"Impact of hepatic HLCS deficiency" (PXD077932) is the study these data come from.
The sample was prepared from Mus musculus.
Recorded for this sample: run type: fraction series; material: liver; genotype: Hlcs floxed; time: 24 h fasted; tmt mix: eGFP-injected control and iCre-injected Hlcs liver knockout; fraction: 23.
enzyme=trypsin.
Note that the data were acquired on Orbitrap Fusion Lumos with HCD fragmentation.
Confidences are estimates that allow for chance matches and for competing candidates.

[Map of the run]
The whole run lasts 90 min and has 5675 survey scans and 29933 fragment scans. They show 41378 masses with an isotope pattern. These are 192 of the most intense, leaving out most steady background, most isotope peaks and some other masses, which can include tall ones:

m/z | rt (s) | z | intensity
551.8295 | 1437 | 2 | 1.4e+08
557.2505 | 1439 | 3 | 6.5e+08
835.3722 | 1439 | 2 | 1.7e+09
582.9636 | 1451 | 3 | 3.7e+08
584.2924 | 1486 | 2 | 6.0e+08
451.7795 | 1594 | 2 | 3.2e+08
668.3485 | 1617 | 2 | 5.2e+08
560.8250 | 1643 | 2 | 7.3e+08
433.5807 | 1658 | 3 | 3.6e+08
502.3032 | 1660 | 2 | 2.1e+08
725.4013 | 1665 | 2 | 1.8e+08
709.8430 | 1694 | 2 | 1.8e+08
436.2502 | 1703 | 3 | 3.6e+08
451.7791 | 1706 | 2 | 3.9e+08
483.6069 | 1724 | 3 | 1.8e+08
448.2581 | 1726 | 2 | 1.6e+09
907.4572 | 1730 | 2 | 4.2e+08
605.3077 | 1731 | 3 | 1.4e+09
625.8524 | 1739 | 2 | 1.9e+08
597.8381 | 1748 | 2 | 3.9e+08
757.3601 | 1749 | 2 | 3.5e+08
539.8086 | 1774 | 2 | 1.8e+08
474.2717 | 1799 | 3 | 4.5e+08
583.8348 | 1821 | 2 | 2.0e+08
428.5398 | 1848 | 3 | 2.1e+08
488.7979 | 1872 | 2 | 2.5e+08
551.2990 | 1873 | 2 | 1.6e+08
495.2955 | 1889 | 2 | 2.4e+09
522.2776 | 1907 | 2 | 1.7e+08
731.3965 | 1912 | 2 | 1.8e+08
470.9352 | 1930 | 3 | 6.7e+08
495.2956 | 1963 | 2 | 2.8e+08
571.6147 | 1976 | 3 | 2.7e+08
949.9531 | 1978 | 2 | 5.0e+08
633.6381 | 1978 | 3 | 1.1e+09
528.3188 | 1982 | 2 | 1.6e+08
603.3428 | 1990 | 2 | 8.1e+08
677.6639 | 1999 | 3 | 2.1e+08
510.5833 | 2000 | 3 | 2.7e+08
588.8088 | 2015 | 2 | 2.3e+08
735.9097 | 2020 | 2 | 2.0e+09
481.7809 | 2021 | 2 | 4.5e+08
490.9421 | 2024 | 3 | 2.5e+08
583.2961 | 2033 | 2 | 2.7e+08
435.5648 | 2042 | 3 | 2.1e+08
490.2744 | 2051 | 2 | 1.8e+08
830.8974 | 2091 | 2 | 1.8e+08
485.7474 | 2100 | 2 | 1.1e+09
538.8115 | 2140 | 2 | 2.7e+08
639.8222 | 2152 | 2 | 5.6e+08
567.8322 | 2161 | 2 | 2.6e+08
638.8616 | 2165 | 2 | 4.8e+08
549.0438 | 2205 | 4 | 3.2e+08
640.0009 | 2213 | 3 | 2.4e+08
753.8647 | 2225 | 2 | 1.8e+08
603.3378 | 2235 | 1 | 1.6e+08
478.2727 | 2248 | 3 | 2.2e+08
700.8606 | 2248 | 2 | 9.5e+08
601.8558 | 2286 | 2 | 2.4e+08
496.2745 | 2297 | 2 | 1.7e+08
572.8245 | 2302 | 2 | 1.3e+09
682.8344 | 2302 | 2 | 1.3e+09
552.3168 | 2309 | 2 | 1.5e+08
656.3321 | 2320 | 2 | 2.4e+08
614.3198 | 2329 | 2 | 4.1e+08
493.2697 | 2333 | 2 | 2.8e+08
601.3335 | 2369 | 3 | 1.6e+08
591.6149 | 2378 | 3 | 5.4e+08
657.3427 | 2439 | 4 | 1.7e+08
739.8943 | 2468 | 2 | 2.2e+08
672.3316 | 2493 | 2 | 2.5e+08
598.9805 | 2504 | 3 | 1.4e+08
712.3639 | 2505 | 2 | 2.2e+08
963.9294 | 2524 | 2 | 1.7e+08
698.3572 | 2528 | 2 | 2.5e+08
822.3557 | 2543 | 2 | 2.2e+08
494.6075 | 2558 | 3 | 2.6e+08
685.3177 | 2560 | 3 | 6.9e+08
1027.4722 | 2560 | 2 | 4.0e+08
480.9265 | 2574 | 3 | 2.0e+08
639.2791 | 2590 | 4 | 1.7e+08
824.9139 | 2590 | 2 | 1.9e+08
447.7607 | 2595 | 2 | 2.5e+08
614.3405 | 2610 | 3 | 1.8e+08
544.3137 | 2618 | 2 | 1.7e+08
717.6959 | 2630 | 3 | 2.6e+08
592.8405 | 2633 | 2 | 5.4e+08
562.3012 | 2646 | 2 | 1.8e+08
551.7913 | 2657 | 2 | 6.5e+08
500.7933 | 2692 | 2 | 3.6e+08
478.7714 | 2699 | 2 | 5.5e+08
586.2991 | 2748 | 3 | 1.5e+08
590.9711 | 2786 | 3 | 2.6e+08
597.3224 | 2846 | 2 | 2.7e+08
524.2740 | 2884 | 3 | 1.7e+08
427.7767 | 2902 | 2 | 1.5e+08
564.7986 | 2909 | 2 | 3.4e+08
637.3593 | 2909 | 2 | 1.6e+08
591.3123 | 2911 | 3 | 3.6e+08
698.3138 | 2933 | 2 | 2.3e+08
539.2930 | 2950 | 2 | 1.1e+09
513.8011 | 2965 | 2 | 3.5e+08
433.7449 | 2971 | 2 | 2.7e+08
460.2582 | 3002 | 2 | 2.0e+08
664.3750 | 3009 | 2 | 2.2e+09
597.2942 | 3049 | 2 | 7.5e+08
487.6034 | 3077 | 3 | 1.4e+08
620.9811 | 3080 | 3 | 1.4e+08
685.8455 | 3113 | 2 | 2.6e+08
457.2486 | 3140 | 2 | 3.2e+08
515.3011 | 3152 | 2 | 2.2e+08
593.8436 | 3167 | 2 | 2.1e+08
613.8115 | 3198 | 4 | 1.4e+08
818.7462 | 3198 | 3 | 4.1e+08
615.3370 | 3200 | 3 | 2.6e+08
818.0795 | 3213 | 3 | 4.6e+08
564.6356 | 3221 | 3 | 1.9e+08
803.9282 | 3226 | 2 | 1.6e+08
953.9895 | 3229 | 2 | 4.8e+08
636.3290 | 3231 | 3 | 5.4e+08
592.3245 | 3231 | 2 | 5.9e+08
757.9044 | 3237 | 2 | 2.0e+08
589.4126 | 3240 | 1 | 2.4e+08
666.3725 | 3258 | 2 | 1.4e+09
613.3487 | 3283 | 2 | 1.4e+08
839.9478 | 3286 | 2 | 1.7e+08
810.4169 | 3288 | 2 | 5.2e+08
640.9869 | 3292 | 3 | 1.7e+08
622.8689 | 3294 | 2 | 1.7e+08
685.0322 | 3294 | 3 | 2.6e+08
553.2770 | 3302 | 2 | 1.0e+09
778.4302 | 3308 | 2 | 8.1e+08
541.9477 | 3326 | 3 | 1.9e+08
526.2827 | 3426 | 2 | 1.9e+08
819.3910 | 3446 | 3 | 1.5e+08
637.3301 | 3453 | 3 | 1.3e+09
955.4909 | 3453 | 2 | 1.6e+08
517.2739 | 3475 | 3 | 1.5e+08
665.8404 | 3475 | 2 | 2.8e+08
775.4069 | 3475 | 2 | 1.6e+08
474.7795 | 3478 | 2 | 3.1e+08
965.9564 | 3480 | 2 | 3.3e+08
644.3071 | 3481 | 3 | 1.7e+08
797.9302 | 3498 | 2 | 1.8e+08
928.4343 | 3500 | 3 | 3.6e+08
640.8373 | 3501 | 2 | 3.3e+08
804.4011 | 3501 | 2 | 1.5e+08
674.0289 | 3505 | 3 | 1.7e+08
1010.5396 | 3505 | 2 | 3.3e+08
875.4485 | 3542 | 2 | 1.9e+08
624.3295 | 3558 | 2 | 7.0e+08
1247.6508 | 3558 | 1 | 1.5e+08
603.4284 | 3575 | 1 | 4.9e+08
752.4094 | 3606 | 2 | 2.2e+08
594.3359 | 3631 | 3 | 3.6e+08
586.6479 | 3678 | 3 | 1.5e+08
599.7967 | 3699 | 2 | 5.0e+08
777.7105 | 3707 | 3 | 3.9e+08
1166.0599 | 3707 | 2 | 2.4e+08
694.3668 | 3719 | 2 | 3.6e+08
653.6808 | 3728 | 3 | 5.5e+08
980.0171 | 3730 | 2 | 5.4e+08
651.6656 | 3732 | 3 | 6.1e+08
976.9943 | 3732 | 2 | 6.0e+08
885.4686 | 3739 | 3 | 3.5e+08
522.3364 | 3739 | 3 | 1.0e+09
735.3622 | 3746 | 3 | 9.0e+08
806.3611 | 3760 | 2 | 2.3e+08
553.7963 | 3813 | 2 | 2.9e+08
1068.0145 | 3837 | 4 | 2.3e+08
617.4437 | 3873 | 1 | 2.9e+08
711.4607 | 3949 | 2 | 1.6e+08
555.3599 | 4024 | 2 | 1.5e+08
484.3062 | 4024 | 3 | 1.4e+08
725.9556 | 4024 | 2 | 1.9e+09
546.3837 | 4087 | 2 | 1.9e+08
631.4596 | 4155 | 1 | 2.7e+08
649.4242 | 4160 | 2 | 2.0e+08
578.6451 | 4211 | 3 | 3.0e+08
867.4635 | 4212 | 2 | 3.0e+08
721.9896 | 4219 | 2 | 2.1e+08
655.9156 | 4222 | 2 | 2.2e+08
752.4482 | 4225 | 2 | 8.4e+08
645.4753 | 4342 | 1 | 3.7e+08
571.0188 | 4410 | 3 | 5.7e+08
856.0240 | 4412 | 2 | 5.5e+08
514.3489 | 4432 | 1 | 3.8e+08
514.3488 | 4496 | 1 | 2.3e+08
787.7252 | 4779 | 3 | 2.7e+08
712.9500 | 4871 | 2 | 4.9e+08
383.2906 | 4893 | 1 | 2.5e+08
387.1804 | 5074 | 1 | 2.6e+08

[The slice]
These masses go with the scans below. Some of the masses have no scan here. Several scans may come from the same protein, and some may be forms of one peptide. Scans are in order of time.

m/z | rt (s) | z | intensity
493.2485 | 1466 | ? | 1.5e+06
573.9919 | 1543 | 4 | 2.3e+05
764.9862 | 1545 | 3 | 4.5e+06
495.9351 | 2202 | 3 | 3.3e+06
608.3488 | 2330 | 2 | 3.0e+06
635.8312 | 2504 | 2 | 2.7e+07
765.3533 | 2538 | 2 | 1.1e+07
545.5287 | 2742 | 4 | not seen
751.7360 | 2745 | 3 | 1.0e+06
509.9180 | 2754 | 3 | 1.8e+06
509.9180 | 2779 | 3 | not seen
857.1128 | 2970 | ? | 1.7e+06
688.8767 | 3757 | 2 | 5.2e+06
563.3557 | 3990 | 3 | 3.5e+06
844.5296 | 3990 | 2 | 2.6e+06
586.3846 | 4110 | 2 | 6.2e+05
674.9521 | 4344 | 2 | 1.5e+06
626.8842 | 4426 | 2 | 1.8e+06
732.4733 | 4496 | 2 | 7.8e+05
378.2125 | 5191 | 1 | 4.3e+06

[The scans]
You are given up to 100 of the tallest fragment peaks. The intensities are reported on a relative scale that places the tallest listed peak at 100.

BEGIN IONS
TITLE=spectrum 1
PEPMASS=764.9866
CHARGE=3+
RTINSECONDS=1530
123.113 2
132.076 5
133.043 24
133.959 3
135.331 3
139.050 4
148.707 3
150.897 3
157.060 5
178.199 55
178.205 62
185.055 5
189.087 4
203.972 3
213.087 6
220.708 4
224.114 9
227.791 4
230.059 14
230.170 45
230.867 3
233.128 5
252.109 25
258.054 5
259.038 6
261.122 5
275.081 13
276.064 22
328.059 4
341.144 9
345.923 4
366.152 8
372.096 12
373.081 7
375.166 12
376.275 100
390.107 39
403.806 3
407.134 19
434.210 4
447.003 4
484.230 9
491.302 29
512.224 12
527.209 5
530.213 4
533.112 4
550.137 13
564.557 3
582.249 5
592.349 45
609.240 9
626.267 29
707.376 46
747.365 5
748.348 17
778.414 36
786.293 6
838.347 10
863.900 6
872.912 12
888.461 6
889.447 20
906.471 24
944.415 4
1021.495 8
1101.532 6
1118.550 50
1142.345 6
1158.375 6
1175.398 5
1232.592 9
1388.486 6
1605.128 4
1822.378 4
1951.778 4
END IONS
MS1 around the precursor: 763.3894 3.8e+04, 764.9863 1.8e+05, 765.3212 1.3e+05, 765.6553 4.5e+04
Labelled peaks: {"y(1)": 376.275, "y(2)": 491.302, "y(3)": 592.349, "y(4)": 707.376, "y(5)": 778.414, "y(6)": 906.471, "y(7)": 1021.495, "y(8)": 1118.550, "y(9)": 1232.592, "b(2)": 276.064, "b(3)": 390.107, "b(4)": 550.137, "b(9)": 1175.398, "y(6)-H2O": 888.461, "y(6)-NH3": 889.447, "y(8)-NH3": 1101.532, "y(13)-NH3++": 863.900, "b(2)-H2O": 258.054, "b(3)-H2O": 372.096, "b(3)-NH3": 373.081, "b(4)-NH3": 533.112, "b(9)-NH3": 1158.375, "a(1)": 133.043, "int PD": 213.087, "int NH-CO": 224.114, "int PY-CO": 233.128, "int NH": 252.109, "int PY": 261.122, "int NC(+57.02)": 275.081, "int PDQ": 341.144, "int NHN": 366.152, "int PYN": 375.166, "int PYNH": 512.224, "int PDQAD": 527.209, "int PYNHN": 626.267, "whole tag": 230.170}
Putative IDs: {"C(+57.02)DNC(+57.02)PYNHNPDQADTDK(+229.16)": "99%"}

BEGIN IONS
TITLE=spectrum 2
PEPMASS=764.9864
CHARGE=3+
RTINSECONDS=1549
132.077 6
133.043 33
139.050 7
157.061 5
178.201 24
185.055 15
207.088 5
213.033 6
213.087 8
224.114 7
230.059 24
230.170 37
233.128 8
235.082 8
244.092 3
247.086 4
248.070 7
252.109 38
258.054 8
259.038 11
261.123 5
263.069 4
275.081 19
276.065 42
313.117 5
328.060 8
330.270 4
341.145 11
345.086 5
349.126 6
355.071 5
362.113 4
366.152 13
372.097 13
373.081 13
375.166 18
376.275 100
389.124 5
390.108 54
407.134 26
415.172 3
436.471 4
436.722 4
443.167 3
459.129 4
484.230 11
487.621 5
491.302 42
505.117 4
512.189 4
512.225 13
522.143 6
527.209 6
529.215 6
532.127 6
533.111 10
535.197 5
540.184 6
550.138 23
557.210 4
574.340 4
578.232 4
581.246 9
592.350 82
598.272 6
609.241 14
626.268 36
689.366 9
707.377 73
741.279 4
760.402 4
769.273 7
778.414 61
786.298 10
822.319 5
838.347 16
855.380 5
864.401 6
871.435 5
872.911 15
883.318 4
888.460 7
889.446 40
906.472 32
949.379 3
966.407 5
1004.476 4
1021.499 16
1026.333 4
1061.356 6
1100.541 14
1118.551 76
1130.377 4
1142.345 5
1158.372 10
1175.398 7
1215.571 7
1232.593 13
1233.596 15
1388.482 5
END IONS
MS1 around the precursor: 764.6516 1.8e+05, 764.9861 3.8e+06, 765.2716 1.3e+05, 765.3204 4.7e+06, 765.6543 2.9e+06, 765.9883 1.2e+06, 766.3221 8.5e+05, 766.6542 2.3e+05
The same precursor as scan 1 and at about the same time. The peaks in common include that scan's y(2), y(3), y(4), y(5), y(6), y(7), y(8) and y(9).
Labelled peaks: {"y(1)": 376.275, "y(2)": 491.302, "y(3)": 592.350, "y(4)": 707.377, "y(5)": 778.414, "y(6)": 906.472, "y(7)": 1021.499, "y(8)": 1118.551, "y(9)": 1232.593, "b(2)": 276.065, "b(3)": 390.108, "b(4)": 550.138, "b(8)": 1061.356, "b(9)": 1175.398, "y(3)-H2O": 574.340, "y(4)-H2O": 689.366, "y(5)-H2O": 760.402, "y(6)-H2O": 888.460, "y(6)-NH3": 889.446, "y(7)-NH3": 1004.476, "y(8)-H2O": 1100.541, "y(9)-NH3": 1215.571, "b(2)-H2O": 258.054, "b(3)-H2O": 372.097, "b(3)-NH3": 373.081, "b(4)-H2O": 532.127, "b(4)-NH3": 533.111, "b(9)-NH3": 1158.372, "a(1)": 133.043, "a(2)": 248.070, "a(3)": 362.113, "a(4)": 522.143, "int PD": 213.087, "int NH-CO": 224.114, "int PY-CO": 233.128, "int DQ": 244.092, "int NC(+57.02)-CO": 247.086, "int NH": 252.109, "int PY": 261.123, "int NC(+57.02)": 275.081, "int PDQ": 341.145, "int NHN": 366.152, "int PYN": 375.166, "int YNH": 415.172, "int PYNH": 512.225, "int PDQAD": 527.209, "int YNHN": 529.215, "int NC(+57.02)PY": 535.197, "int PYNHN": 626.268, "whole tag": 230.170, "y(9) iso1": 1233.596}
Putative IDs: {"C(+57.02)DNC(+57.02)PYNHNPDQADTDK(+229.16)": "99%"}

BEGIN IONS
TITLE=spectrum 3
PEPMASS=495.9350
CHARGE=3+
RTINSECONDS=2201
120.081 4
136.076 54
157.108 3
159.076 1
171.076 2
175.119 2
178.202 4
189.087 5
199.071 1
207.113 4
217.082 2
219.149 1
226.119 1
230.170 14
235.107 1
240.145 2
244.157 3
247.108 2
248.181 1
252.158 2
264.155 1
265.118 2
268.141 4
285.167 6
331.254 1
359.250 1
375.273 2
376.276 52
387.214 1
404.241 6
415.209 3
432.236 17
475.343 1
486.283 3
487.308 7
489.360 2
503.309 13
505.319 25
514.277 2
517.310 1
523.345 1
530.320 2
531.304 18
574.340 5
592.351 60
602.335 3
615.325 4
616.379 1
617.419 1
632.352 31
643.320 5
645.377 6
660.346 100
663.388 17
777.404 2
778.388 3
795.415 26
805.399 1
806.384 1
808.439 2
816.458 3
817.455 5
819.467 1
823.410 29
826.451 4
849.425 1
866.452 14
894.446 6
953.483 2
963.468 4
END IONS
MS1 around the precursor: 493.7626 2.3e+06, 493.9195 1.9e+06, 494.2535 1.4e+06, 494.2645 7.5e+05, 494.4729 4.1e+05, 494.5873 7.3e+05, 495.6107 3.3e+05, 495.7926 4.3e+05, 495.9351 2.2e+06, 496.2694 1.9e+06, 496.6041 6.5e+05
Labelled peaks: {"y(1)": 376.276, "y(2)": 505.319, "y(3)": 592.351, "y(4)": 663.388, "y(5)": 826.451, "b(2)": 285.167, "b(3)": 432.236, "b(4)": 531.304, "b(5)": 660.346, "b(6)": 823.410, "b(7)": 894.446, "y(1)-NH3": 359.250, "y(2)-H2O": 487.308, "y(2)-H2O++": 244.157, "y(3)-H2O": 574.340, "y(4)-H2O": 645.377, "y(5)-H2O": 808.439, "b(2)-NH3": 268.141, "b(3)-NH3": 415.209, "b(4)-NH3": 514.277, "b(5)-NH3": 643.320, "b(6)-H2O": 805.399, "b(6)-NH3": 806.384, "b(8)-H2O": 963.468, "a(3)": 404.241, "a(4)": 503.309, "a(5)": 632.352, "a(6)": 795.415, "a(7)": 866.452, "int AS": 159.076, "int SE-CO": 189.087, "int SE-H2O": 199.071, "int YA-CO": 207.113, "int SE": 217.082, "int YA": 235.107, "F immonium": 120.081, "Y immonium": 136.076, "whole tag": 230.170}
Putative IDs: {"RQFVEYASEK(+229.16)": "99%"}

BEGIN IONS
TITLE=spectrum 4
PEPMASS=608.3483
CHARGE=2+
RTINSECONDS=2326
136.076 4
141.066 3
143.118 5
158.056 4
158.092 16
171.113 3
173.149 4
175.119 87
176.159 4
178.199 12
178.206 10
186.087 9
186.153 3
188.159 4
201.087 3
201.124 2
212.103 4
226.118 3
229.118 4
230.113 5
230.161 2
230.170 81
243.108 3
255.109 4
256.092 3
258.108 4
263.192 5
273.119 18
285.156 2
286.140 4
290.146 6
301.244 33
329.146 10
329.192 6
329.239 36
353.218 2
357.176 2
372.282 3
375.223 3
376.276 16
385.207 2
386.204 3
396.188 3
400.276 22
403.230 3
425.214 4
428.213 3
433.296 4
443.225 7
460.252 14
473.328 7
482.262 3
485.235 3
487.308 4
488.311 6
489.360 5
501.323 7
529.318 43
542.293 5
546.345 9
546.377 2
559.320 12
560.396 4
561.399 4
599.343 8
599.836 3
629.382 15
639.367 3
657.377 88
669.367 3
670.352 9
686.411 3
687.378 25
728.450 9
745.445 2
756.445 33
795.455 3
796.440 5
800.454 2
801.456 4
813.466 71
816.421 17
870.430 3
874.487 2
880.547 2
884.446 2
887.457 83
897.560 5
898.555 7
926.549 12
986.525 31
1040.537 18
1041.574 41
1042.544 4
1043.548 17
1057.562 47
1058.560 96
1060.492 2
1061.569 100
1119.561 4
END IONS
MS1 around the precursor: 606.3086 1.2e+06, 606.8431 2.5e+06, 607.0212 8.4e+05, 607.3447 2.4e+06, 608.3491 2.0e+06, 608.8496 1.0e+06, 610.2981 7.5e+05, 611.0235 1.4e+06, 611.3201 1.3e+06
Labelled peaks: {"y(1)": 175.119, "y(2)": 290.146, "y(3)": 403.230, "y(4)": 460.252, "y(5)": 559.320, "y(6)": 687.378, "y(7)": 816.421, "y(8)": 887.457, "b(1)": 329.239, "b(2)": 400.276, "b(3)": 529.318, "b(4)": 657.377, "b(5)": 756.445, "b(6)": 813.466, "b(7)": 926.549, "b(8)": 1041.574, "y(1)-NH3": 158.092, "y(2)-NH3": 273.119, "y(3)-NH3": 386.204, "y(4)-NH3": 443.225, "y(5)-NH3": 542.293, "y(6)-H2O": 669.367, "y(6)-NH3": 670.352, "y(8)-NH3": 870.430, "b(4)-H2O": 639.367, "b(6)-H2O": 795.455, "b(6)-NH3": 796.440, "a(1)": 301.244, "a(2)": 372.282, "a(3)": 501.323, "a(4)": 629.382, "a(5)": 728.450, "a(7)": 898.555, "precursor-H2O++": 599.343, "precursor-NH3++": 599.836, "int GI-CO": 143.118, "int GI": 171.113, "int AE": 201.087, "int ID-CO": 201.124, "int ID": 229.118, "int EQ-CO": 230.113, "int EQ": 258.108, "int QVG": 285.156, "int GID": 286.140, "int AEQ": 329.146, "int EQV": 357.176, "int VGID": 385.207, "int AEQV": 428.213, "whole tag": 230.170}
Putative IDs: {"(+229.16)-VAEQVGIDR": "99%"}

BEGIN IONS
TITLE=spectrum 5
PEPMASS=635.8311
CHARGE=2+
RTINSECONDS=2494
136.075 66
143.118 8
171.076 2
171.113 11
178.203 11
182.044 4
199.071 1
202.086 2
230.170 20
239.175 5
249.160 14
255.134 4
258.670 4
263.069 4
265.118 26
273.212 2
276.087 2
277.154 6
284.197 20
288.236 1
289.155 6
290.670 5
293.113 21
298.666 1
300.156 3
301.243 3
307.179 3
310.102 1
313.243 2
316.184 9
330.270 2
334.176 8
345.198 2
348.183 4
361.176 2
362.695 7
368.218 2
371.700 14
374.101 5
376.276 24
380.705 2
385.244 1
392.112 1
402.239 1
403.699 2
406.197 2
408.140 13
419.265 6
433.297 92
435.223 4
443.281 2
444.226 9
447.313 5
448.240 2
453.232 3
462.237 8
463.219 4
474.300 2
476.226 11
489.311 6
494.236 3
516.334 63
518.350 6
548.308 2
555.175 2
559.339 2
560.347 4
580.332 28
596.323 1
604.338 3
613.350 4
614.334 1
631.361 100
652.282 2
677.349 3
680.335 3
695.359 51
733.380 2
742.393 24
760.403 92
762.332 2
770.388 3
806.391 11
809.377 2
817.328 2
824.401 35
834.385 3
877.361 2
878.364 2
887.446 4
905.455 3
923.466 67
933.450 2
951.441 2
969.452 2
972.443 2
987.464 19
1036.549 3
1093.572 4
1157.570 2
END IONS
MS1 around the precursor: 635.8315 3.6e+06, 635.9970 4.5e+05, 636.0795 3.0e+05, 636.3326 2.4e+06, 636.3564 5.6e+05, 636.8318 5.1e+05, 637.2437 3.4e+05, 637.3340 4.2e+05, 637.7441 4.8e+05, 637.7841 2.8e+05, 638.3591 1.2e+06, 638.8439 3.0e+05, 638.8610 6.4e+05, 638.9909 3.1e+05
Labelled peaks: {"y(1)": 376.276, "y(2)": 433.297, "y(3)": 580.332, "y(4)": 695.359, "y(4)++": 348.183, "y(5)": 824.401, "y(6)": 987.464, "y(6)++": 494.236, "y(8)": 1157.570, "b(2)": 171.113, "b(3)": 284.197, "y(3)-CH4SO": 516.334, "y(4)-CH4SO": 631.361, "y(4)-H2O": 677.349, "y(4)-CH4SO++": 316.184, "y(5)-CH4SO": 760.403, "y(5)-H2O": 806.391, "y(5)-H2O++": 403.699, "y(6)-CH4SO": 923.466, "y(6)-H2O": 969.452, "y(6)-CH4SO++": 462.237, "y(7)-CH4SO": 1036.549, "y(8)-CH4SO": 1093.572, "a(2)": 143.118, "int GIY": 334.176, "int EDM(+15.99)-H2O": 374.101, "int EDM(+15.99)": 392.112, "int IYE": 406.197, "int YED": 408.140, "int GIYE": 463.219, "int YEDM(+15.99)": 555.175, "Y immonium": 136.075, "whole tag": 230.170}
Putative IDs: {"LGIYEDM(+15.99)GK(+229.16)": "99%"}

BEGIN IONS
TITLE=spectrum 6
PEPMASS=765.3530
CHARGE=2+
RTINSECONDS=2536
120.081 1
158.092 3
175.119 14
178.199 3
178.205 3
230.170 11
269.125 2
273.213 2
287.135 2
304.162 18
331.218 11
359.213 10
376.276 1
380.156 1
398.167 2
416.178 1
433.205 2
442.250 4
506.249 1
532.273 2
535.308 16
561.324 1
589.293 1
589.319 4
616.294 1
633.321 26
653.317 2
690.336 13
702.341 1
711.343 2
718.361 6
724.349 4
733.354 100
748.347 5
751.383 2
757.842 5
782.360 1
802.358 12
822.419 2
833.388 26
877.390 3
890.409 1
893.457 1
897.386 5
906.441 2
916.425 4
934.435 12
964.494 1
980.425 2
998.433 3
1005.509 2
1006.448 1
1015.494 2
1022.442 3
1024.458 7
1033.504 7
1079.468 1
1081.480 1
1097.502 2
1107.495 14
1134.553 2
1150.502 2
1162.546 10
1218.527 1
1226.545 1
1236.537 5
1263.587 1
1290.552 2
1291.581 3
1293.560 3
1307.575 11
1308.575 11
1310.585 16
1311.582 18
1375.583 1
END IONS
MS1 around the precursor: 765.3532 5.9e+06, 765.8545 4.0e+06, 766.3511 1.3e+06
Labelled peaks: {"y(1)": 175.119, "y(2)": 304.162, "y(3)": 433.205, "y(4)": 532.273, "y(5)": 633.321, "y(6)": 748.347, "y(7)": 877.390, "y(8)": 1024.458, "b(1)": 359.213, "b(2)": 506.249, "b(3)": 653.317, "b(4)": 782.360, "b(5)": 897.386, "b(6)": 998.433, "b(7)": 1097.502, "b(8)": 1226.545, "y(1)-NH3": 158.092, "y(2)-NH3": 287.135, "y(3)-NH3": 416.178, "y(5)-NH3": 616.294, "y(8)-H2O": 1006.448, "y(9)-CH4SO": 1107.495, "b(2)-CH4SO": 442.250, "b(3)-CH4SO": 589.319, "b(4)-CH4SO": 718.361, "b(5)-CH4SO": 833.388, "b(6)-CH4SO": 934.435, "b(6)-H2O": 980.425, "b(7)-CH4SO": 1033.504, "b(8)-CH4SO": 1162.546, "b(9)-CH4SO": 1291.581, "a(1)": 331.218, "precursor-CH4SO++": 733.354, "F immonium": 120.081, "whole tag": 230.170}
Putative IDs: {"(+229.16)-EM(+15.99)FEDTVEER": "99%"}

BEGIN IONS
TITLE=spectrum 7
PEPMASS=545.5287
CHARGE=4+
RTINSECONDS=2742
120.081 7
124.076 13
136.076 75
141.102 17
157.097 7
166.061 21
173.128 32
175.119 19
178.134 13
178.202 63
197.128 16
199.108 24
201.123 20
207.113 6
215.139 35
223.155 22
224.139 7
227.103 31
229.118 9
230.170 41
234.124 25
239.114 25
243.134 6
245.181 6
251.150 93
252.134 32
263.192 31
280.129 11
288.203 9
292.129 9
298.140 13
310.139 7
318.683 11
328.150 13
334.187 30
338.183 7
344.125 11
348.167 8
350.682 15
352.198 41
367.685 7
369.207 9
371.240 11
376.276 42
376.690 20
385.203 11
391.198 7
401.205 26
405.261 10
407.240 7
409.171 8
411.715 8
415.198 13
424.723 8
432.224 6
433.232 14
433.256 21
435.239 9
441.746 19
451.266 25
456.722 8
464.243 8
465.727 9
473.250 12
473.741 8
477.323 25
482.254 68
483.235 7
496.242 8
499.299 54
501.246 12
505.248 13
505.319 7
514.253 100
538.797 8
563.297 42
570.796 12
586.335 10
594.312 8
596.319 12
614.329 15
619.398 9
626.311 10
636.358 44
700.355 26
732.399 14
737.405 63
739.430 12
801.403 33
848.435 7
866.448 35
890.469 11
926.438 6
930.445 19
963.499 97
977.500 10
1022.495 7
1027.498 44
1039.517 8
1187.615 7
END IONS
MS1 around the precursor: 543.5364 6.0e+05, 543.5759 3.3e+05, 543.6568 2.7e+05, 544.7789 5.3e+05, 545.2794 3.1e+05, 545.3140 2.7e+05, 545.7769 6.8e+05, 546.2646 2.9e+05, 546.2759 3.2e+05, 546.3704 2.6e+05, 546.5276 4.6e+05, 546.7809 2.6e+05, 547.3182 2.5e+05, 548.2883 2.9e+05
Labelled peaks: none
Putative IDs: unknown

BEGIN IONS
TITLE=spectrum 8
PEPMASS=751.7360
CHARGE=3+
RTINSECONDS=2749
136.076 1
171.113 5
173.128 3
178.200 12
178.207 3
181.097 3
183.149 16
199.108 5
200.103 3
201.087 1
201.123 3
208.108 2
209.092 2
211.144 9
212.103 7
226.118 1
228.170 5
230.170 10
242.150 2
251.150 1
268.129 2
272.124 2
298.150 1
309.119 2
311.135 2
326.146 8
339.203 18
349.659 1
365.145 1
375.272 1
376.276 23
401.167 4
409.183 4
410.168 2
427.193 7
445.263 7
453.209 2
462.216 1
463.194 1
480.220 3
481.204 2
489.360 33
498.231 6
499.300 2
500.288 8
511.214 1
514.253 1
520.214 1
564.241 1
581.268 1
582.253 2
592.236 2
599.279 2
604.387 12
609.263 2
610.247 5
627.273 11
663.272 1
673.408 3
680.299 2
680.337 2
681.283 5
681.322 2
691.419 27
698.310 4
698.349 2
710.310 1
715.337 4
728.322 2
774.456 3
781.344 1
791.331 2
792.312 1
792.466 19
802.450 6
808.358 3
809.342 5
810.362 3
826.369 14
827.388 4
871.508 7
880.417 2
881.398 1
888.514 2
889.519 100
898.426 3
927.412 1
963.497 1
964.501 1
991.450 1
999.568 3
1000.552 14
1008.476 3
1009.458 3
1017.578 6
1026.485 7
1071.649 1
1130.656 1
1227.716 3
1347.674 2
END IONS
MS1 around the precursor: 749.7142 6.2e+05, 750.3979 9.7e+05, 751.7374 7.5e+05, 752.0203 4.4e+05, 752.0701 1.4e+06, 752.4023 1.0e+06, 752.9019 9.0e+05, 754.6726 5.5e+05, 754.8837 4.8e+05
Labelled peaks: {"y(1)": 376.276, "y(2)": 489.360, "y(3)": 604.387, "y(7)": 1017.578, "y(9)": 1227.716, "b(2)++": 251.150, "b(6)": 1026.485, "y(6)-NH3": 871.508, "y(7)-H2O": 999.568, "y(7)-NH3": 1000.552, "y(7)-H2O++": 500.288, "b(2)-H2O++": 242.150, "b(6)-H2O": 1008.476, "b(6)-NH3": 1009.458, "whole tag": 230.170}
Putative IDs: {"(+229.16)-DRNC(+57.02)HNLPEGRADLK(+229.16)": "40%", "something unlisted": "60%"}

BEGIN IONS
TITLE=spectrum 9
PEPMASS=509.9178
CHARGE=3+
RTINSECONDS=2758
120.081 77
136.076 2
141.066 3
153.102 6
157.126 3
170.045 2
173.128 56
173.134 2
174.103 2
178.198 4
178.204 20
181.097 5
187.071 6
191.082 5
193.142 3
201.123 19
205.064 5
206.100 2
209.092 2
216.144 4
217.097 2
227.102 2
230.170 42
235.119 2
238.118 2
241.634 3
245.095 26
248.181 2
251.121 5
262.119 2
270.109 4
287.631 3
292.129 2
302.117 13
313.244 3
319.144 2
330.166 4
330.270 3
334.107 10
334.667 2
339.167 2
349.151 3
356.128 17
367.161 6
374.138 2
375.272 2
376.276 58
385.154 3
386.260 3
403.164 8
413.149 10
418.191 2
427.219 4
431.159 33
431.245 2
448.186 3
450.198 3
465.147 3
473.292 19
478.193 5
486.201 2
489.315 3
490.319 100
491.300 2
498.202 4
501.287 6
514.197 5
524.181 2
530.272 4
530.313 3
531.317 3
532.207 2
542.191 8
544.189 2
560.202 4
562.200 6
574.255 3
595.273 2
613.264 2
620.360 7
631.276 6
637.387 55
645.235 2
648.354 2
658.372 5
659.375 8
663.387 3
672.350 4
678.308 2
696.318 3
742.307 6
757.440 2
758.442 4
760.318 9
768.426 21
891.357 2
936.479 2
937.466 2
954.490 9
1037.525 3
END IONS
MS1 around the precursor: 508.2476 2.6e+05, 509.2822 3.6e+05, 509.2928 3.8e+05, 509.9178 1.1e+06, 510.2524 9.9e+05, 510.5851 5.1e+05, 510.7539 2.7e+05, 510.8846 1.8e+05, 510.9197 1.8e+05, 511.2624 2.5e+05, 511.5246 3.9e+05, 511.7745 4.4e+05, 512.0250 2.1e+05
Labelled peaks: {"y(1)": 376.276, "y(2)": 490.319, "y(3)": 637.387, "y(4)": 768.426, "y(6)": 954.490, "b(2)": 201.123, "b(3)": 330.166, "b(4)": 427.219, "b(5)": 574.255, "b(6)": 631.276, "b(7)": 760.318, "b(8)": 891.357, "y(2)-NH3": 473.292, "y(3)-NH3": 620.360, "y(6)-H2O": 936.479, "y(6)-NH3": 937.466, "y(7)-CH4SO": 1037.525, "b(6)-H2O": 613.264, "b(7)-CH4SO": 696.318, "b(7)-H2O": 742.307, "a(2)": 173.128, "int GE": 187.071, "int M(+15.99)G": 205.064, "int EP-H2O": 209.092, "int EP": 227.102, "int PM(+15.99)": 245.095, "int FN": 262.119, "int PM(+15.99)G": 302.117, "int M(+15.99)GE": 334.107, "int EPM(+15.99)-H2O": 356.128, "int EPM(+15.99)": 374.138, "int EPM(+15.99)G": 431.159, "int M(+15.99)GEM": 465.147, "int PM(+15.99)GEM": 562.200, "F immonium": 120.081, "whole tag": 230.170}
Putative IDs: {"TVEPM(+15.99)GEMFNK(+229.16)": "99%"}

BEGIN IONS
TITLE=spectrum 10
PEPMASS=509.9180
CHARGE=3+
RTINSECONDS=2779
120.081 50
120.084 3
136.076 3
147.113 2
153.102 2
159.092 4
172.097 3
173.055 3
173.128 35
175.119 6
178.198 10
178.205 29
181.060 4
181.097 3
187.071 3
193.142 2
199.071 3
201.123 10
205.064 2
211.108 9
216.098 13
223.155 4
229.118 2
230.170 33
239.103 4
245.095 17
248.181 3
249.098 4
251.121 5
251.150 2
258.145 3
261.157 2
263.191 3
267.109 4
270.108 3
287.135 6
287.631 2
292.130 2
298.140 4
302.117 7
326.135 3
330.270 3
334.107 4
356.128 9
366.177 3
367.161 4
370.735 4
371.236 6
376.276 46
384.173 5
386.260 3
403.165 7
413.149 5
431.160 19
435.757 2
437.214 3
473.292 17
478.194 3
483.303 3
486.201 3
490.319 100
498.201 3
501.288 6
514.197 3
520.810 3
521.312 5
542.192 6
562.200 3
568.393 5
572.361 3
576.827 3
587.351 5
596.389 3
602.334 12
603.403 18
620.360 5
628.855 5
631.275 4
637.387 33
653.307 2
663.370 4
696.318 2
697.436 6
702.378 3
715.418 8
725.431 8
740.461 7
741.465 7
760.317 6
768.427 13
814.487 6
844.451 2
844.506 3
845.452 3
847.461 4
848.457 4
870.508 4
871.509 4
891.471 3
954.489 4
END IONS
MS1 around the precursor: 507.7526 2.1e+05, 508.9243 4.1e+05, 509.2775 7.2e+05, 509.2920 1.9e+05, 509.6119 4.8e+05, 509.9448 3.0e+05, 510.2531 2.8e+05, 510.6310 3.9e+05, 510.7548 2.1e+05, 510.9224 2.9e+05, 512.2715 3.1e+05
Same precursor as scan 9 and at about the same time. Recurring here: that scan's b(2), b(6), b(7), y(1), y(2), y(3), y(4) and y(6).
Labelled peaks: {"y(1)": 376.276, "y(2)": 490.319, "y(3)": 637.387, "y(4)": 768.427, "y(6)": 954.489, "b(2)": 201.123, "b(6)": 631.275, "b(7)": 760.317, "y(2)-NH3": 473.292, "y(3)-NH3": 620.360, "b(7)-CH4SO": 696.318, "a(2)": 173.128, "int GE": 187.071, "int M(+15.99)G": 205.064, "int VE-H2O": 211.108, "int VE": 229.118, "int PM(+15.99)": 245.095, "int PM(+15.99)G": 302.117, "int M(+15.99)GE": 334.107, "int EPM(+15.99)G": 431.160, "int PM(+15.99)GEM": 562.200, "F immonium": 120.081, "whole tag": 230.170}
Putative IDs: {"TVEPM(+15.99)GEMFNK(+229.16)": "95%"}

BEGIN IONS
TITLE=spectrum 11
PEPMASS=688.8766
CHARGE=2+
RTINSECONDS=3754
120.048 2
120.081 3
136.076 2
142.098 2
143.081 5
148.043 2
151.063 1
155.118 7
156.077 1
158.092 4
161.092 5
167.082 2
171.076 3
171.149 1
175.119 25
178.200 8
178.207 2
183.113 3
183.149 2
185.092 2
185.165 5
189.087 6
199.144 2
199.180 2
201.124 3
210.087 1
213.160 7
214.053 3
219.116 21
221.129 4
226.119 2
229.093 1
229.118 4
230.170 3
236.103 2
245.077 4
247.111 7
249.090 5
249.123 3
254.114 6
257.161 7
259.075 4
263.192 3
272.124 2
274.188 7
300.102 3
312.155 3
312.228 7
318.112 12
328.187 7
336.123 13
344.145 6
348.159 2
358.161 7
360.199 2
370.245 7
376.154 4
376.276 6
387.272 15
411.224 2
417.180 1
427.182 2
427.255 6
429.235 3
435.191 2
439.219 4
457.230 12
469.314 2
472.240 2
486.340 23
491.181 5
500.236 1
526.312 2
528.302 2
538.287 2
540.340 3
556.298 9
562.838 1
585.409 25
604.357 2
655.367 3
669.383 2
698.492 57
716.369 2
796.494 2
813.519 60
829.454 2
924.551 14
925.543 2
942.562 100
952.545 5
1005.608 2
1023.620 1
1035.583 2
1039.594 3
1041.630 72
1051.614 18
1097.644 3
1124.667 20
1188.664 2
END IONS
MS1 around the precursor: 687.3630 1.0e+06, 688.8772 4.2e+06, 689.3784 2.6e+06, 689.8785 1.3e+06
Labelled peaks: {"y(1)": 175.119, "y(2)": 274.188, "y(3)": 387.272, "y(4)": 486.340, "y(5)": 585.409, "y(6)": 698.492, "y(7)": 813.519, "y(8)": 942.562, "y(9)": 1041.630, "y(10)": 1188.664, "b(2)": 189.087, "b(3)": 336.123, "b(4)": 435.191, "y(1)-NH3": 158.092, "y(2)-NH3": 257.161, "y(3)-NH3": 370.245, "y(4)-NH3": 469.314, "y(7)-NH3": 796.494, "y(8)-H2O": 924.551, "y(8)-NH3": 925.543, "y(9)-H2O": 1023.620, "y(10)-CH4SO": 1124.667, "b(2)-H2O": 171.076, "b(3)-CH4SO": 272.124, "b(3)-H2O": 318.112, "b(4)-H2O": 417.180, "b(5)-CH4SO": 500.236, "a(2)": 161.092, "int VV-CO": 171.149, "int LV-CO": 185.165, "int VV": 199.144, "int VE-CO": 201.124, "int LV": 213.160, "int M(+15.99)V-CO": 219.116, "int VE": 229.118, "int ED": 245.077, "int M(+15.99)V": 247.111, "int TM(+15.99)": 249.090, "int LVV": 312.228, "int DLV": 328.187, "int VED": 344.145, "int TM(+15.99)V": 348.159, "int EDL": 358.161, "int M(+15.99)VE": 376.154, "int DLVV": 427.255, "int VEDL": 457.230, "int M(+15.99)VED": 491.181}
Putative IDs: {"STM(+15.99)VEDLVVLVR": "99%"}

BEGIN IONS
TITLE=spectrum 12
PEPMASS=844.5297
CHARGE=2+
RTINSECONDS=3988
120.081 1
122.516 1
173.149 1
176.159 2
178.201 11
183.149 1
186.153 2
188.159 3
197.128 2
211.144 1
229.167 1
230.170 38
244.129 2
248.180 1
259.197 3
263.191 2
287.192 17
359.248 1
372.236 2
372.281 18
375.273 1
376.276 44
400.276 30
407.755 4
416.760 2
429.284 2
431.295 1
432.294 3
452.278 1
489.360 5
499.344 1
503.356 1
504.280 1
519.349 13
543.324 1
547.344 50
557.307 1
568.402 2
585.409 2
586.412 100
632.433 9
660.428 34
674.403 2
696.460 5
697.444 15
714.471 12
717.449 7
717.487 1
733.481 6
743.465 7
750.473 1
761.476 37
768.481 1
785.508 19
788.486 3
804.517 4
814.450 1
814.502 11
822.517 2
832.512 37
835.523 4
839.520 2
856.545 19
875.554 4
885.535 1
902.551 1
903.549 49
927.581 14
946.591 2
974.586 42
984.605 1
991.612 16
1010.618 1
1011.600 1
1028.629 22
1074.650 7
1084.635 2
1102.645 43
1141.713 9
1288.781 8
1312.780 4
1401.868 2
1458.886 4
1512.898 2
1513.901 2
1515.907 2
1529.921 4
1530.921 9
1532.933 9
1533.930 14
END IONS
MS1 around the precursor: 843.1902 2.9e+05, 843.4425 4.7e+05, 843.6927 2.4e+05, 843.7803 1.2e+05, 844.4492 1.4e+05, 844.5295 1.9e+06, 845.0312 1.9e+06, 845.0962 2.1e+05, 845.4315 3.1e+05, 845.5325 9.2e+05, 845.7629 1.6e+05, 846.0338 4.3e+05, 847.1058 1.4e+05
Labelled peaks: {"y(1)": 376.276, "y(2)": 489.360, "y(3)": 586.412, "y(4)": 714.471, "y(5)": 785.508, "y(6)": 856.545, "y(7)": 927.581, "y(8)": 1028.629, "y(9)": 1141.713, "y(10)": 1288.781, "y(11)": 1401.868, "b(1)": 287.192, "b(2)": 400.276, "b(3)": 547.344, "b(4)": 660.428, "b(5)": 761.476, "b(6)": 832.512, "b(7)": 903.549, "b(8)": 974.586, "b(9)": 1102.645, "b(11)": 1312.780, "y(1)-NH3": 359.248, "y(3)-H2O": 568.402, "y(4)-H2O": 696.460, "y(4)-NH3": 697.444, "y(5)-NH3": 768.481, "y(6)-NH3": 839.520, "y(8)-H2O": 1010.618, "y(8)-NH3": 1011.600, "b(5)-H2O": 743.465, "b(6)-H2O": 814.502, "b(7)-H2O": 885.535, "b(9)-H2O": 1084.635, "a(1)": 259.197, "a(2)": 372.281, "a(3)": 519.349, "a(4)": 632.433, "a(5)": 733.481, "a(6)": 804.517, "a(7)": 875.554, "a(8)": 946.591, "a(9)": 1074.650, "precursor-H2O++": 835.523, "int PL-CO": 183.149, "int PL": 211.144, "int TAA": 244.129, "F immonium": 120.081, "whole tag": 230.170}
Putative IDs: {"(+229.16)-GLFLTAAAQPLK(+229.16)": "99%"}

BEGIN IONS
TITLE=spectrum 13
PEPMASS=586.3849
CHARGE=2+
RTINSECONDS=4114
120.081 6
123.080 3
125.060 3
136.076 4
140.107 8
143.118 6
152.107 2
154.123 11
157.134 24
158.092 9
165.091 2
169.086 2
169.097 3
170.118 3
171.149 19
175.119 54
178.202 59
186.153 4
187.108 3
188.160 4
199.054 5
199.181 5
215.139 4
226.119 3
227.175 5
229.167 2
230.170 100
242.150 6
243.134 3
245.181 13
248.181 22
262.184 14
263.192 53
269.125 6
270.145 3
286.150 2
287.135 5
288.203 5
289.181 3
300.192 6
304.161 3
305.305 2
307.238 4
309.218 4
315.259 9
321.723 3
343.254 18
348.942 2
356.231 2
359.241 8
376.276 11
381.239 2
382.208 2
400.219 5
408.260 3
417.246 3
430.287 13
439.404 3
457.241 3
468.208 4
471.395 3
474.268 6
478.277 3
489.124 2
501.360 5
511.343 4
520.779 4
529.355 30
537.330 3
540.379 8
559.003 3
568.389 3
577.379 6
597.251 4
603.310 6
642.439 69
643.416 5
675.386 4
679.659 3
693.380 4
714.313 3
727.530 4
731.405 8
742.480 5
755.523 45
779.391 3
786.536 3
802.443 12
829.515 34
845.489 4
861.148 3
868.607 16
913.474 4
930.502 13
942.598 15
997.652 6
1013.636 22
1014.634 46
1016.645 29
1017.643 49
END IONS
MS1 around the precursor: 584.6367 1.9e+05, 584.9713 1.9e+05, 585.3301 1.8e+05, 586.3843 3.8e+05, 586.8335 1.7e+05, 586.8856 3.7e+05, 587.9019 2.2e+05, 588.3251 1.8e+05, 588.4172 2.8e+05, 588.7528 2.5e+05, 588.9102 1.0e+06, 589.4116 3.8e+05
Labelled peaks: {"y(1)": 175.119, "y(2)": 304.161, "y(3)": 417.246, "y(5)": 643.416, "y(6)": 742.480, "y(7)": 829.515, "b(1)": 343.254, "b(2)": 430.287, "b(3)": 529.355, "b(4)": 642.439, "b(5)": 755.523, "b(6)": 868.607, "b(7)": 997.652, "y(1)-NH3": 158.092, "y(2)-H2O": 286.150, "y(2)-NH3": 287.135, "y(3)-NH3": 400.219, "b(3)-H2O": 511.343, "a(1)": 315.259, "a(3)": 501.360, "a(5)": 727.530, "precursor-H2O++": 577.379, "int SVL": 300.192, "whole tag": 230.170}
Putative IDs: {"(+229.16)-LSVLLLER": "99%"}

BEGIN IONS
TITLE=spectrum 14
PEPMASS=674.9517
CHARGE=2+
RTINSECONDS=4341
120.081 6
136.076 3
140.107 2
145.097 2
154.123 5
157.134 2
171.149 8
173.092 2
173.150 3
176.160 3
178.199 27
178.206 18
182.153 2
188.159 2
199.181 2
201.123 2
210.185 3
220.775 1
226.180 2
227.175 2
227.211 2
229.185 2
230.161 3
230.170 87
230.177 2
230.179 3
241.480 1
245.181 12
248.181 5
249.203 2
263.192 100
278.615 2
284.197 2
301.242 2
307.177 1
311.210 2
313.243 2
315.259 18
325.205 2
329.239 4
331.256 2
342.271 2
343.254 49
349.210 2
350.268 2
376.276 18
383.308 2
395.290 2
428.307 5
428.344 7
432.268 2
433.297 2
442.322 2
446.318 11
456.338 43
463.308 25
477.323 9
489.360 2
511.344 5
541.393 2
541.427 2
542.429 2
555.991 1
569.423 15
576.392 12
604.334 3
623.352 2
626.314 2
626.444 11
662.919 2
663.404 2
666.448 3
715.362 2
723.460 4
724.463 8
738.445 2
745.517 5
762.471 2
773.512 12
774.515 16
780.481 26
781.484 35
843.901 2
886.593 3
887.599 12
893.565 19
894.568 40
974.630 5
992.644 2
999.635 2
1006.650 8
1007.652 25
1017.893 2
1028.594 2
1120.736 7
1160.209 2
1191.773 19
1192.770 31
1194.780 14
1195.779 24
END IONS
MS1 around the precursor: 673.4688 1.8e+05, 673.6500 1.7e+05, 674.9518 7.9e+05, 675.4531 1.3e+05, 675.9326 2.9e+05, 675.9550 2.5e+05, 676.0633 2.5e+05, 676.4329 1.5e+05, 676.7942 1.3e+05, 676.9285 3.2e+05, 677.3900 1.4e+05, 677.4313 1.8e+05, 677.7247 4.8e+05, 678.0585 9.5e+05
Labelled peaks: {"y(1)": 376.276, "y(2)": 463.308, "y(3)": 576.392, "y(4)": 723.460, "y(5)": 780.481, "y(6)": 893.565, "y(7)": 1006.650, "b(1)": 343.254, "b(2)": 456.338, "b(3)": 569.423, "b(4)": 626.444, "b(5)": 773.512, "b(6)": 886.593, "y(5)-H2O": 762.471, "a(1)": 315.259, "a(2)": 428.344, "a(3)": 541.427, "a(5)": 745.517, "int IIG": 284.197, "F immonium": 120.081, "whole tag": 230.170}
Putative IDs: {"(+229.16)-LIIGFISK(+229.16)": "99%"}

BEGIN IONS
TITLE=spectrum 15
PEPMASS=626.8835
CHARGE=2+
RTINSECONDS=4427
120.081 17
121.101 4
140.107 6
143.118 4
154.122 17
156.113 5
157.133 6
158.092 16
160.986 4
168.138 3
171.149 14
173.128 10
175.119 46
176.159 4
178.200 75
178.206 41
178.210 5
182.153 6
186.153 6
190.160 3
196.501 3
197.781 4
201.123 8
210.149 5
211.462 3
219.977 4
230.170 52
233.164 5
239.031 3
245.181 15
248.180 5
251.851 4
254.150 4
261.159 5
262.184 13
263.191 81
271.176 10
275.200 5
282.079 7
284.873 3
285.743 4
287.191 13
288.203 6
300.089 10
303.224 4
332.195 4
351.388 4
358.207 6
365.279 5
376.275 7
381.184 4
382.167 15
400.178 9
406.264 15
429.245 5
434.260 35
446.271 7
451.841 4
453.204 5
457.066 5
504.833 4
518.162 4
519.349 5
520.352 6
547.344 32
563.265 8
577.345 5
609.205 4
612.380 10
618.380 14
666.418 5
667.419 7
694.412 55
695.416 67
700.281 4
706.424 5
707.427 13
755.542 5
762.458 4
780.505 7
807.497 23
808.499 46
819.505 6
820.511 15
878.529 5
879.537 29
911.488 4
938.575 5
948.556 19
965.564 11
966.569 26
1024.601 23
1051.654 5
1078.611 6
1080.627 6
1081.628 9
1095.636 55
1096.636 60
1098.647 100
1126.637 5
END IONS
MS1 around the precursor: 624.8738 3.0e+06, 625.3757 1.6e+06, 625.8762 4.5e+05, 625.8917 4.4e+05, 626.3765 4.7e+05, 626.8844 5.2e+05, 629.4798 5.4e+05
Labelled peaks: {"y(1)": 175.119, "y(2)": 288.203, "y(4)": 446.271, "y(6)": 706.424, "y(7)": 819.505, "y(8)": 966.569, "b(1)": 287.191, "b(2)": 434.260, "b(3)": 547.344, "b(4)": 694.412, "b(5)": 807.497, "b(6)": 878.529, "b(7)": 965.564, "y(1)-NH3": 158.092, "y(2)-NH3": 271.176, "y(3)-NH3": 358.207, "y(4)-NH3": 429.245, "a(2)": 406.264, "a(3)": 519.349, "a(4)": 666.418, "int FLA": 332.195, "F immonium": 120.081, "whole tag": 230.170}
Putative IDs: {"(+229.16)-GFIFLASLR": "99%"}

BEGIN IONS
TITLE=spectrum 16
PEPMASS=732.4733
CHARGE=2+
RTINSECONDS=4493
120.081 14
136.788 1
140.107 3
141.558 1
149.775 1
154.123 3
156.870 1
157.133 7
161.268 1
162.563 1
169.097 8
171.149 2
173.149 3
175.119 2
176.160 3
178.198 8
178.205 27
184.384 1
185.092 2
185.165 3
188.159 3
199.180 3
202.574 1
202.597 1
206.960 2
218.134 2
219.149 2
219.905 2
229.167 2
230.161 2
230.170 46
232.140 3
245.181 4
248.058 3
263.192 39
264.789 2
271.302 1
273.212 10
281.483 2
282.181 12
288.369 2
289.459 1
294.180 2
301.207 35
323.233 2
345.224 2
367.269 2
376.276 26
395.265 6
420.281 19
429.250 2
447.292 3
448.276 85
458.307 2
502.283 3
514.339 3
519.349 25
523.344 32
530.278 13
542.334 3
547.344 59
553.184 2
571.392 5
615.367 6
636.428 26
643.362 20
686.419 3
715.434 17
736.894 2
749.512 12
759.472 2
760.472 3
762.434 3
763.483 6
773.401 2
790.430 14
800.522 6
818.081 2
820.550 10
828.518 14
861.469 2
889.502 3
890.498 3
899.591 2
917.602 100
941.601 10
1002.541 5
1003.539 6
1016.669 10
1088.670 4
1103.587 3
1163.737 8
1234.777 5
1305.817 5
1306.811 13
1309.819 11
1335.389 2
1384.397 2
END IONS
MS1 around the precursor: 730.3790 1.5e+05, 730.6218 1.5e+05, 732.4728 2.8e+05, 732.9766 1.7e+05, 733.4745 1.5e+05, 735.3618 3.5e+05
Labelled peaks: {"y(1)": 376.276, "y(2)": 523.344, "y(3)": 636.428, "y(4)": 749.512, "y(5)": 820.550, "y(6)": 917.602, "y(7)": 1016.669, "y(8)": 1163.737, "b(1)": 301.207, "b(2)": 448.276, "b(3)": 547.344, "b(5)": 715.434, "b(6)": 828.518, "b(7)": 941.601, "b(8)": 1088.670, "a(1)": 273.212, "a(2)": 420.281, "a(3)": 519.349, "a(6)": 800.522, "int PA": 169.097, "int PAI": 282.181, "int PAIL": 395.265, "int PAILF": 542.334, "F immonium": 120.081, "whole tag": 230.170}
Putative IDs: {"(+229.16)-AFVPAILFK(+229.16)": "99%"}

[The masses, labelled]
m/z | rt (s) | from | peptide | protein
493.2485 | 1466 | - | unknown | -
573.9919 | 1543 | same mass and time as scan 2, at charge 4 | C(+57.02)DNC(+57.02)PYNHNPDQADTDK(+229.16) | Thbs1
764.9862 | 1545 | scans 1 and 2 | C(+57.02)DNC(+57.02)PYNHNPDQADTDK(+229.16) | Thbs1
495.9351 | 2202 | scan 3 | RQFVEYASEK(+229.16) | Mfn2
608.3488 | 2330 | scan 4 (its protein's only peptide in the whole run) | (+229.16)-VAEQVGIDR | Picalm (rests on one peptide)
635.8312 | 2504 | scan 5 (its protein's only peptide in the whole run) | LGIYEDM(+15.99)GK(+229.16) | Naga (rests on one peptide)
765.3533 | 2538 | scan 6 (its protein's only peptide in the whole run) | (+229.16)-EM(+15.99)FEDTVEER | Rbbp7 (rests on one peptide)
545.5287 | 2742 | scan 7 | unknown | -
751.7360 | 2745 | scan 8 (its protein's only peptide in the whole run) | (+229.16)-DRNC(+57.02)HNLPEGRADLK(+229.16) (only a guess) | Scrg1, if the peptide is right (rests on one peptide)
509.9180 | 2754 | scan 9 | TVEPM(+15.99)GEMFNK(+229.16) | Apoa4
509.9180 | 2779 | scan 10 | TVEPM(+15.99)GEMFNK(+229.16) | Apoa4
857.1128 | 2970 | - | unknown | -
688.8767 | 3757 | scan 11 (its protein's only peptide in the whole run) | STM(+15.99)VEDLVVLVR | C8b (rests on one peptide)
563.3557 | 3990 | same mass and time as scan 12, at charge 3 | (+229.16)-GLFLTAAAQPLK(+229.16) | Tkfc
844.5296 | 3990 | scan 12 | (+229.16)-GLFLTAAAQPLK(+229.16) | Tkfc
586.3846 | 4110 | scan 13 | (+229.16)-LSVLLLER | Tkfc
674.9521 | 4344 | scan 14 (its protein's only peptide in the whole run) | (+229.16)-LIIGFISK(+229.16) | Stat6 (rests on one peptide)
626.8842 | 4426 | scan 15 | (+229.16)-GFIFLASLR | Thbs1
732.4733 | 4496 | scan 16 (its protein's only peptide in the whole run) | (+229.16)-AFVPAILFK(+229.16) | Upf2 (rests on one peptide)
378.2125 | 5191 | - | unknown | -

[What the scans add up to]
- Scans 1, 2 and 15: 2 peptides of Thrombospondin-1 (Thbs1, P35441). These scans cover residues 87-95 and 774-790 of its 1170 residues.
- Scans 12 and 13: 2 peptides of Triokinase/FMN cyclase (Tkfc, Q8VC30). These scans cover residues 435-442 and 452-463 of its 578 residues.